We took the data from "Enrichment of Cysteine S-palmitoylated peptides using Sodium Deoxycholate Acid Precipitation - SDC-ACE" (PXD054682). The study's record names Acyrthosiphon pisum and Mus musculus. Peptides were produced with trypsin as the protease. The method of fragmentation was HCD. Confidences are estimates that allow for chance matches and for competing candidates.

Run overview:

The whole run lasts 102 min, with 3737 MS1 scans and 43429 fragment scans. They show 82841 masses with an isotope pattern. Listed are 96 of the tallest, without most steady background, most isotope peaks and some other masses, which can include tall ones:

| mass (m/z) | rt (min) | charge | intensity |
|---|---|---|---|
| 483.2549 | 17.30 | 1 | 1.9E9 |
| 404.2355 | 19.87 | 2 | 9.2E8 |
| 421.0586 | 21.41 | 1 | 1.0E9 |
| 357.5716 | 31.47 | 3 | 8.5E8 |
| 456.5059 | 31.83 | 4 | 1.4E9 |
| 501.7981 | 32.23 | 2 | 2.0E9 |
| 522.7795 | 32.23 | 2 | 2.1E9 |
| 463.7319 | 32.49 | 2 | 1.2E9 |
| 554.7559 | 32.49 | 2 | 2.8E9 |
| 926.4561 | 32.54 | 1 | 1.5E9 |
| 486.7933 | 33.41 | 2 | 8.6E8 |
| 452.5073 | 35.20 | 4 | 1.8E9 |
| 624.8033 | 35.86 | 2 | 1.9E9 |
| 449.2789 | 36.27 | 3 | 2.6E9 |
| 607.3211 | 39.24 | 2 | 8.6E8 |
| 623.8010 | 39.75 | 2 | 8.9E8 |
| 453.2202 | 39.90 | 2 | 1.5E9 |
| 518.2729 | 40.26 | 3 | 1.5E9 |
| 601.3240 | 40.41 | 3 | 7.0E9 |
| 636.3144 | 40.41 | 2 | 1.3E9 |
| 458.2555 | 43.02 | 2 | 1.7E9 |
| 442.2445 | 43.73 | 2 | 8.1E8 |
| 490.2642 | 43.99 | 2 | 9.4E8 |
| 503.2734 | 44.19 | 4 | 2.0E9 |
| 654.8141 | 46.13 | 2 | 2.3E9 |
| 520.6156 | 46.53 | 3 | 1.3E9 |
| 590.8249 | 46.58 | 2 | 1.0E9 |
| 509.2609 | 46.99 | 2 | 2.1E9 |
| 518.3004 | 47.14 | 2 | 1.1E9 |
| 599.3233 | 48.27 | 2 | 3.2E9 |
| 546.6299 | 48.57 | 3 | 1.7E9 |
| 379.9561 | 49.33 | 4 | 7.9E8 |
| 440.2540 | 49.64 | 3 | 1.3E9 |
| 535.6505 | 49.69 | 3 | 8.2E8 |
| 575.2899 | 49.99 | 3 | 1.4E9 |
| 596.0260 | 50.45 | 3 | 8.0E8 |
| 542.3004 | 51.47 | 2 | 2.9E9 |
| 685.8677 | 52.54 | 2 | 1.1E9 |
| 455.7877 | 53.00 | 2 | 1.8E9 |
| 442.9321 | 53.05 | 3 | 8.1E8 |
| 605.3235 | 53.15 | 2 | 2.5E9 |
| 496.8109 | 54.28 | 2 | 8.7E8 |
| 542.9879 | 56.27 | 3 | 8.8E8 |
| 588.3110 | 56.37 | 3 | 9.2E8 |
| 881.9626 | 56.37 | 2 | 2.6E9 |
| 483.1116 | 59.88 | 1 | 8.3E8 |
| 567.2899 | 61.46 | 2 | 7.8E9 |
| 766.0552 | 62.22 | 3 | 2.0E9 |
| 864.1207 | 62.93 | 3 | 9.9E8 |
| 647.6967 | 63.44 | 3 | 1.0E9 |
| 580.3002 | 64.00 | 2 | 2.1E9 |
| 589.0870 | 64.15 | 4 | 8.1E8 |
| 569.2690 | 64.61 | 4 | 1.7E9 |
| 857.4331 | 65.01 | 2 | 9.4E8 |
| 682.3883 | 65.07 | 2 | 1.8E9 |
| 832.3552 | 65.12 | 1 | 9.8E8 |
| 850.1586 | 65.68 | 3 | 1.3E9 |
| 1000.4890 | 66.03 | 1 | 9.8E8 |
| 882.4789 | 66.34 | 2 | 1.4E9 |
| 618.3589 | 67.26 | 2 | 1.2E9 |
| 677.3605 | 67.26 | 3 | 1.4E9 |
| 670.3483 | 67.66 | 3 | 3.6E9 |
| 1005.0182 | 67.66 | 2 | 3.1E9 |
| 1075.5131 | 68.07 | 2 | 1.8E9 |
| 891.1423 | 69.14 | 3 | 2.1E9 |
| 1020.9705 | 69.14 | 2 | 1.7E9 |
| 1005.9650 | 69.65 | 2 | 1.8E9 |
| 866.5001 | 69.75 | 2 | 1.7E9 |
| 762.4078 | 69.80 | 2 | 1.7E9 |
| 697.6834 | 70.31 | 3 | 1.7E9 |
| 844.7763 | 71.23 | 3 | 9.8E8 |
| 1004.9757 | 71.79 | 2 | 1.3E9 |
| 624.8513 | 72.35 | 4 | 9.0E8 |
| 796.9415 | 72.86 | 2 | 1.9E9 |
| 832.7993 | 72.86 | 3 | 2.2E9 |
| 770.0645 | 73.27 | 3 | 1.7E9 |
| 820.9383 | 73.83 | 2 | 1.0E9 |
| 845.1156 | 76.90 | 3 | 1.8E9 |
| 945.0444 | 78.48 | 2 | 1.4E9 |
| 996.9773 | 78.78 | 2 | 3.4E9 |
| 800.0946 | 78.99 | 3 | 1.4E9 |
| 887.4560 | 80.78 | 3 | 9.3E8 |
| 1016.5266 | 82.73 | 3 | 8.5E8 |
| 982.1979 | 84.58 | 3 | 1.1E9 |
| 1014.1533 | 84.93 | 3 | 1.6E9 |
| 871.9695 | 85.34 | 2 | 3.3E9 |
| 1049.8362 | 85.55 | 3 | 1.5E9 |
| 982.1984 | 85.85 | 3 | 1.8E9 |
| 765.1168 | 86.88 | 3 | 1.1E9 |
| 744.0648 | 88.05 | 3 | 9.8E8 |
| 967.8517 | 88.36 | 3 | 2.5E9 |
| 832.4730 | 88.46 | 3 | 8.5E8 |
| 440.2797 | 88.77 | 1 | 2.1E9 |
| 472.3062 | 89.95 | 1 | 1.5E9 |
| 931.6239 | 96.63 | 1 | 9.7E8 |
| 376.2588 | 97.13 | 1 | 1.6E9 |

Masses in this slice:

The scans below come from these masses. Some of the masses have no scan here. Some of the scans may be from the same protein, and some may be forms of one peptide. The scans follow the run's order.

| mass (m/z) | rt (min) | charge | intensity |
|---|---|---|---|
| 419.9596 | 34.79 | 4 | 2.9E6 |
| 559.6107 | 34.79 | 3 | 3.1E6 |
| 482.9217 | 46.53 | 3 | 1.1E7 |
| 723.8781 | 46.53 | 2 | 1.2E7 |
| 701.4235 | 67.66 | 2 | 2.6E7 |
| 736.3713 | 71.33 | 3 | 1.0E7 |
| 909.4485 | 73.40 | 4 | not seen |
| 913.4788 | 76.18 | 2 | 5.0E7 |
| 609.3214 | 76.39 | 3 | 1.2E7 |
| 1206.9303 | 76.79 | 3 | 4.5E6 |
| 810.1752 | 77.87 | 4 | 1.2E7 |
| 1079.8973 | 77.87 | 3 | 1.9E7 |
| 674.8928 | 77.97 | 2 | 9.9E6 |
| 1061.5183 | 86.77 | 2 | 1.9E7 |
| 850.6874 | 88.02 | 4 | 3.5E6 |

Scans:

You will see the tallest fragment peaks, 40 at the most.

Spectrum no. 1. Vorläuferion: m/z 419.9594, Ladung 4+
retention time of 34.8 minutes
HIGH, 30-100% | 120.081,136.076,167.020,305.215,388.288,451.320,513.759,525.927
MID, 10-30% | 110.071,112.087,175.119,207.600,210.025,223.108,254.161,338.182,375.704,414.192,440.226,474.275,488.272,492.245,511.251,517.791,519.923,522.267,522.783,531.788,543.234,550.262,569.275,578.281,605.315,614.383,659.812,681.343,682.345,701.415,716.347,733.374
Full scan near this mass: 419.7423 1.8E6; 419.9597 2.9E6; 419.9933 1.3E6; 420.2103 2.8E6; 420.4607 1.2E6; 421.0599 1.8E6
Fragment ions:
- y1, 175.12
- y2, 338.18
- y5++, 375.70
- y6++, 440.23
- y7++, 513.76
- y8++, 578.28
- y9++, 659.81
- y10+++, 492.25
- y11+++, 525.93
- b4, 522.27
- y4-NH3, 605.32
- y5-NH3, 733.37
- y8-H2O++, 569.28
- TRYE internal, 550.26
- imm R-NH3, 112.09
- imm F, 120.08
- imm Y, 136.08
Possible identities:
#1 TTRYEFEQQRYR	99%

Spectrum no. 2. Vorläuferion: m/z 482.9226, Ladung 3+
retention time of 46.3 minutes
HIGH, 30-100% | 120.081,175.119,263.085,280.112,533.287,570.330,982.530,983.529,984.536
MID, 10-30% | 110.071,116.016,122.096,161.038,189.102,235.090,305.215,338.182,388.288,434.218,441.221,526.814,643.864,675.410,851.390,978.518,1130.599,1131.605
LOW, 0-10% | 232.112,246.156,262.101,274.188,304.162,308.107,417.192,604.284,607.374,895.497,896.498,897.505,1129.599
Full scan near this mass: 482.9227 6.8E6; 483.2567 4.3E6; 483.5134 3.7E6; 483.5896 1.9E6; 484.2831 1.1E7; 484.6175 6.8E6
Fragment ions:
- y1, 175.12
- y2, 274.19
- y3, 434.22
- y4, 533.29
- y6++, 526.81
- y7++, 570.33
- y8++, 643.86
- b2, 308.11
- y3-NH3, 417.19
- a2, 280.11
- SSK(tmtpro) internal, 607.37
- imm F, 120.08
- whole tag, 305.22
Possible identities:
#1 C(cam)FSSK(tmtpro)VC(cam)VR	99%

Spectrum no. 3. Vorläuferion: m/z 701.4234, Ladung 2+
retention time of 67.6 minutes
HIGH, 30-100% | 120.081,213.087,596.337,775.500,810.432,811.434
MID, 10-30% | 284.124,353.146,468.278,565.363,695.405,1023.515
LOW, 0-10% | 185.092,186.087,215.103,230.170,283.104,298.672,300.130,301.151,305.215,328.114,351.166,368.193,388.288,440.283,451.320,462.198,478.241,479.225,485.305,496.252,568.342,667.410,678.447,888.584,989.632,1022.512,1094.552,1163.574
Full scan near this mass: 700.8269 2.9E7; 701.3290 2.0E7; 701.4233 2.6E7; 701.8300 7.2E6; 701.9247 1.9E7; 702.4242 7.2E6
Fragment ions:
- y1, 451.32
- y2, 565.36
- y3, 678.45
- y4, 775.50
- y5, 888.58
- y6, 989.63
- b2, 186.09
- b3, 300.13
- b3-NH3, 283.10
- b5-H2O, 496.25
- whole tag, 305.22
Possible identities:
#1 QGNLTLPLNK(tmtpro)	99%

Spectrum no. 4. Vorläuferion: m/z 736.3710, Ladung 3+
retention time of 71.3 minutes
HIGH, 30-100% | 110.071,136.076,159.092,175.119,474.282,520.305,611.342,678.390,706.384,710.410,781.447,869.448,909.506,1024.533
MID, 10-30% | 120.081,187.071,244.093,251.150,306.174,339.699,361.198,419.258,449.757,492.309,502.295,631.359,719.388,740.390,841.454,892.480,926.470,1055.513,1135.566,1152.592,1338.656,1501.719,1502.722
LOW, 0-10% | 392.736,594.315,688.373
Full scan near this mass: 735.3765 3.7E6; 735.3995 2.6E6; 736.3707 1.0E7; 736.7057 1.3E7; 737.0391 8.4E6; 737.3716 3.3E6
Fragment ions:
- y1, 175.12
- y2, 361.20
- y3, 474.28
- y4, 611.34
- y4++, 306.17
- y5, 710.41
- y6, 781.45
- y7, 909.51
- y8, 1024.53
- y9, 1152.59
- y11, 1338.66
- y12, 1501.72
- b1, 419.26
- b2, 520.31
- b3, 706.38
- b4, 869.45
- b5, 926.47
- b6, 1055.51
- y4-NH3, 594.32
- y7-NH3, 892.48
- y9-NH3, 1135.57
- b2-H2O, 502.30
- b3-H2O, 688.37
- a2, 492.31
- a3, 678.39
- a4, 841.45
- GE internal, 187.07
- QD internal, 244.09
- HL internal, 251.15
- imm H, 110.07
- imm Y, 136.08
- imm W, 159.09
- y12 M+1, 1502.72
Possible identities:
#1 (tmtpro)-NTWYGEQDQAVHLWR	99%

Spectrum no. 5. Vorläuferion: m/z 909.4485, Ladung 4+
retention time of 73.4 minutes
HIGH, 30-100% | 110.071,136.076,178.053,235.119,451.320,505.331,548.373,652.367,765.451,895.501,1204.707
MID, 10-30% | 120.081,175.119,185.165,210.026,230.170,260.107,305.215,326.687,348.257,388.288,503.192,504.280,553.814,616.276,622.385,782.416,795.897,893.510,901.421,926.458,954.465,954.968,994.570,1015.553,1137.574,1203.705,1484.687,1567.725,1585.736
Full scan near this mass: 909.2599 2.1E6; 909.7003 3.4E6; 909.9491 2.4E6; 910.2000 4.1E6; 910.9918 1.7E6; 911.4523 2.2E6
Fragment ions:
- y1, 451.32
- y2, 548.37
- y6, 1015.55
- y11++, 795.90
- y14++, 954.47
- b2, 505.33
- b3, 652.37
- b4, 765.45
- b5, 893.51
- HP internal, 235.12
- imm H, 110.07
- imm Y, 136.08
- whole tag, 305.22
- y14++ M+1, 954.97
Possible identities:
#1 (tmtpro)-SIM(ox)IQNVDVYDEGPYTC(cam)SVQTDNHPK(tmtpro)	90%

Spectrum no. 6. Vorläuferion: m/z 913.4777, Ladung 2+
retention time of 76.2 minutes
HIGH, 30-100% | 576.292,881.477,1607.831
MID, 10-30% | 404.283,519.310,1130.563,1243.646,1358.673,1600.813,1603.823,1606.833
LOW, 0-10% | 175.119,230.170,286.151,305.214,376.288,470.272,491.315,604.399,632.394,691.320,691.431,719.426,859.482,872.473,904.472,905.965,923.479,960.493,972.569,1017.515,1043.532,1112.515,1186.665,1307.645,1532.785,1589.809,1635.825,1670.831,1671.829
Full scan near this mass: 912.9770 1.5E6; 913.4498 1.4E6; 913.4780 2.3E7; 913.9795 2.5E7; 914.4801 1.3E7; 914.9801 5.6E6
Fragment ions:
- y1, 175.12
- y4, 576.29
- y5, 691.32
- y8, 960.49
- y11, 1307.65
- b1, 404.28
- b2, 519.31
- b3, 632.39
- b4, 719.43
- b6, 923.48
- y2-NH3, 286.15
- y9-CH4SO, 1043.53
- y10-CH4SO, 1130.56
- y11-CH4SO, 1243.65
- y12-CH4SO, 1358.67
- b6-CH4SO, 859.48
- b7-CH4SO, 972.57
- b9-CH4SO, 1186.67
- a1, 376.29
- a2, 491.32
- a3, 604.40
- a4, 691.43
- precursor-CH4SO++, 881.48
- precursor-H2O++, 904.47
- whole tag, 305.21
Possible identities:
#1 (tmtpro)-VDISM(ox)GLVDC(cam)IQR	99%

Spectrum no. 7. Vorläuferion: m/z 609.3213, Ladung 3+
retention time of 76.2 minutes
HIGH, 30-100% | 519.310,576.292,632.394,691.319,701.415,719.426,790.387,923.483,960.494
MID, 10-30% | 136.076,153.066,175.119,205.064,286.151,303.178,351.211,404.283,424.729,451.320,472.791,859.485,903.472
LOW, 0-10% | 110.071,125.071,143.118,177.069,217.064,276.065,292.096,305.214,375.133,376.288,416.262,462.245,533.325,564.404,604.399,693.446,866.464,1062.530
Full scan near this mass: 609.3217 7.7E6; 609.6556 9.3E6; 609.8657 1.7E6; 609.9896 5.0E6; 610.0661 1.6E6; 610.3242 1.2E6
The same neutral mass as scan 6, in a different charge state and at about the same time. Recurring here: scan 6's b2, b3, b4, b6, y1, y4, y5 and y8.
Fragment ions:
- y1, 175.12
- y2, 303.18
- y3, 416.26
- y4, 576.29
- y5, 691.32
- y6, 790.39
- y7, 903.47
- y8, 960.49
- b1, 404.28
- b2, 519.31
- b3, 632.39
- b4, 719.43
- b5, 866.46
- b6, 923.48
- y2-NH3, 286.15
- b4-H2O, 701.42
- b6-CH4SO, 859.49
- a1, 376.29
- a3, 604.40
- M(ox)G-CO internal, 177.07
- M(ox)G internal, 205.06
- DC(cam) internal, 276.07
- SM(ox)G internal, 292.10
- VDC(cam) internal, 375.13
- whole tag, 305.21
Possible identities:
#1 (tmtpro)-VDISM(ox)GLVDC(cam)IQR	99%

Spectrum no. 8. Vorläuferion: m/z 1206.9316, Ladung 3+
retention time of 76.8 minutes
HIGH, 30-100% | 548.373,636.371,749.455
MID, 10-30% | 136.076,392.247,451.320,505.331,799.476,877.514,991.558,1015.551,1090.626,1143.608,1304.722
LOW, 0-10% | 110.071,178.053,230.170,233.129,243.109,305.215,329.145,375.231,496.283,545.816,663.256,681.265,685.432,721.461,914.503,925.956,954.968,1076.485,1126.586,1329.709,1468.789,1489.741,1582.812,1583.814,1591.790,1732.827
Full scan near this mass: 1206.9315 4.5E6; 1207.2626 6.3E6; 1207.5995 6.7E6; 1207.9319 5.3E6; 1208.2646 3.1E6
Against scan 5, this peptide measures about 15.99 Da lighter. Shared peaks include scan 5's b2, y1, y2 and y6. Shifted by that mass: scan 5's b3 to 636.37, b4 to 749.46, b5 to 877.51.
Fragment ions:
- y1, 451.32
- y2, 548.37
- y3, 685.43
- y4, 799.48
- y5, 914.50
- y6, 1015.55
- y7, 1143.61
- y9, 1329.71
- y10, 1489.74
- y13++, 925.96
- b1, 392.25
- b2, 505.33
- b3, 636.37
- b4, 749.46
- b5, 877.51
- b6, 991.56
- b7, 1090.63
- b9, 1304.72
- b11, 1582.81
- y7-NH3, 1126.59
- a4, 721.46
- QN internal, 243.11
- NVD internal, 329.15
- imm H, 110.07
- imm Y, 136.08
- whole tag, 305.22
- b11 M+1, 1583.81
Possible identities:
#1 (tmtpro)-SIMIQNVDVYDEGPYTC(cam)SVQTDNHPK(tmtpro)	99%

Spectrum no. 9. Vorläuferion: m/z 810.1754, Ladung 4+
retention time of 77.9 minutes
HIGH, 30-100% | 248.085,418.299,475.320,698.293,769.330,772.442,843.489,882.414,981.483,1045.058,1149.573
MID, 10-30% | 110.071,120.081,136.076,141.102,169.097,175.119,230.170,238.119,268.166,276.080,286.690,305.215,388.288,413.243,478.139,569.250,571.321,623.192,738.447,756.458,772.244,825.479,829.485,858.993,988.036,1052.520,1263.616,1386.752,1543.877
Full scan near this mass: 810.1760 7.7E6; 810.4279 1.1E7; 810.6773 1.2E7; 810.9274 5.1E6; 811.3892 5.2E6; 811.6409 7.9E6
Fragment ions:
- y1, 175.12
- y4, 569.25
- y5, 698.29
- y6, 769.33
- y7, 882.41
- y8, 981.48
- y9, 1052.52
- y10, 1149.57
- y11, 1263.62
- b1, 418.30
- b2, 475.32
- b5, 756.46
- b6, 843.49
- b12++, 858.99
- b14++, 988.04
- b15++, 1045.06
- b5-H2O, 738.45
- b6-H2O, 825.48
- PA-CO internal, 141.10
- PA internal, 169.10
- PAV internal, 268.17
- imm F, 120.08
- whole tag, 305.22
Possible identities:
#1 (tmtpro)-LGPPSSPSAADK(tmtpro)EENPAVLAESC(cam)FR	99%

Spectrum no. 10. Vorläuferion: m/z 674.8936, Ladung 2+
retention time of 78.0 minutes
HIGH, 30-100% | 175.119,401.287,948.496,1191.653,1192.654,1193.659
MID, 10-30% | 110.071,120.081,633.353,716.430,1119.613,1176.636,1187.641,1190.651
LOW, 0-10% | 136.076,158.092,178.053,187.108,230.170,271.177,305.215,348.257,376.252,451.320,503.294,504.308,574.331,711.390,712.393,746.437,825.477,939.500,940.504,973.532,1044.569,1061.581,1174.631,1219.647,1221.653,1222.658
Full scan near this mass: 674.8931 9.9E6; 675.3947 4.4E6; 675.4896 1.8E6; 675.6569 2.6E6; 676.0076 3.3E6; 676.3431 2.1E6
Fragment ions:
- y1, 175.12
- y3, 401.29
- y6, 716.43
- y8, 973.53
- b1, 376.25
- b2, 504.31
- b3, 633.35
- b4, 746.44
- b6, 948.50
- b7, 1061.58
- y1-NH3, 158.09
- y2-NH3, 271.18
- a1, 348.26
- whole tag, 305.22
Possible identities:
#1 (tmtpro)-AQELSDLLR	99%

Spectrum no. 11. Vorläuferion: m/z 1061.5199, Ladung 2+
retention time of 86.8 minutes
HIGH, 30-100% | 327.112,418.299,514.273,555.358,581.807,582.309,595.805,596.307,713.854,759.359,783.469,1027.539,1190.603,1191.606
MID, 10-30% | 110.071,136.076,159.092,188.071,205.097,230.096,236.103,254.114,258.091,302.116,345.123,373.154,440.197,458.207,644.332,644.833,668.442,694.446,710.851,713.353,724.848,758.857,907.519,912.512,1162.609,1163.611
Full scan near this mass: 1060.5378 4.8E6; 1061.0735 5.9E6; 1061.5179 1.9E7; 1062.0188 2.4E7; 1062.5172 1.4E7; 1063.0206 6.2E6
Fragment ions:
- y1, 205.10
- b1, 418.30
- b2, 555.36
- b3, 668.44
- b4, 783.47
- b5, 912.51
- b6, 1027.54
- b7, 1190.60
- b7++, 595.81
- b8++, 644.33
- y2-NH3, 302.12
- y4-NH3, 458.21
- b10-H2O++, 758.86
- a7, 1162.61
- PC(cam)-CO internal, 230.10
- PC(cam) internal, 258.09
- PC(cam)S-H2O internal, 327.11
- PC(cam)S internal, 345.12
- imm H, 110.07
- imm Y, 136.08
- imm W, 159.09
- b7++ M+1, 596.31
- b8++ M+1, 644.83
- a7 M+1, 1163.61
- b7 M+1, 1191.61
Possible identities:
#1 (tmtpro)-LHLDEDYPC(cam)SLVGNW	99%

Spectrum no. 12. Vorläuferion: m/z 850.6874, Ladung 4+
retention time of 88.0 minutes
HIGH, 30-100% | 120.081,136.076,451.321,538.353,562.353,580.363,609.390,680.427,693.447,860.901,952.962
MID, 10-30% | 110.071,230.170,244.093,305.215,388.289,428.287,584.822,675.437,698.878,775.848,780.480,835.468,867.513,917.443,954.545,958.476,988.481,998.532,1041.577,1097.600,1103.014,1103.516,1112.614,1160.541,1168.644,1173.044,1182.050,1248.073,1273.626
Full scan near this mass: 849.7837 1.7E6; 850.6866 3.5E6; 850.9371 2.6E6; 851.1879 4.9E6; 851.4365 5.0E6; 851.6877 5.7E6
Fragment ions:
- y1, 451.32
- y2, 538.35
- y3, 609.39
- y4, 680.43
- b12++, 775.85
- b14++, 860.90
- b15++, 917.44
- b16++, 952.96
- b17++, 988.48
- b20++, 1103.01
- b22++, 1182.05
- b9-H2O, 1160.54
- b22-H2O++, 1173.04
- imm Y, 136.08
- whole tag, 305.22
- b20++ M+1, 1103.52
Possible identities:
#1 REYDEETVRWADAVIAAGGDGTMLLAASK(tmtpro)	90%

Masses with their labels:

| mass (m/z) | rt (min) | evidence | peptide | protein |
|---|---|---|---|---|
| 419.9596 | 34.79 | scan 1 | TTRYEFEQQRYR | Nadk2 |
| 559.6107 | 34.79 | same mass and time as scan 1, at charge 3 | TTRYEFEQQRYR | Nadk2 |
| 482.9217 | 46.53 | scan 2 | C(cam)FSSK(tmtpro)VC(cam)VR | Nadk2 |
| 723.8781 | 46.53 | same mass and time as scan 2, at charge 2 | C(cam)FSSK(tmtpro)VC(cam)VR | Nadk2 |
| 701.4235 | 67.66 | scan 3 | QGNLTLPLNK(tmtpro) | Nadk2 |
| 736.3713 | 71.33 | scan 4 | (tmtpro)-NTWYGEQDQAVHLWR | Nipsnap1 (or a close relative) |
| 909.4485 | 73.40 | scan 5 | (tmtpro)-SIM(ox)IQNVDVYDEGPYTC(cam)SVQTDNHPK(tmtpro) | Opcml |
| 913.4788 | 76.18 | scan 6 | (tmtpro)-VDISM(ox)GLVDC(cam)IQR | Cpt1b |
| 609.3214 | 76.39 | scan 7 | (tmtpro)-VDISM(ox)GLVDC(cam)IQR | Cpt1b |
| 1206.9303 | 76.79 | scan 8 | (tmtpro)-SIMIQNVDVYDEGPYTC(cam)SVQTDNHPK(tmtpro) | Opcml |
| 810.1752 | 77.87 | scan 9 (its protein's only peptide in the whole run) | (tmtpro)-LGPPSSPSAADK(tmtpro)EENPAVLAESC(cam)FR | Efr3a (rests on one peptide) |
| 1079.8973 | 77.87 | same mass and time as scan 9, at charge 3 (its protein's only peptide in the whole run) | (tmtpro)-LGPPSSPSAADK(tmtpro)EENPAVLAESC(cam)FR | Efr3a (rests on one peptide) |
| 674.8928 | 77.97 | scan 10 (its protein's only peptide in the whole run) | (tmtpro)-AQELSDLLR | Hdhd5 (rests on one peptide) |
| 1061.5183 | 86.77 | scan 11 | (tmtpro)-LHLDEDYPC(cam)SLVGNW | Nipsnap1 |
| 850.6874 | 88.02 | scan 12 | REYDEETVRWADAVIAAGGDGTMLLAASK(tmtpro) | Nadk2 |

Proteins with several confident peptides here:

- Scans 1, 2, 3 and 12: 4 peptides of NAD kinase 2, mitochondrial (Nadk2, Q8C5H8). These scans cover residues 65-76, 130-158, 351-360 and 403-411 of its 452 residues.
- Scans 4 and 11: 2 peptides of Protein NipSnap homolog 1 (Nipsnap1, O55125). These scans cover residues 98-127 of its 284 residues. 1 of the peptides could also come from a close relative.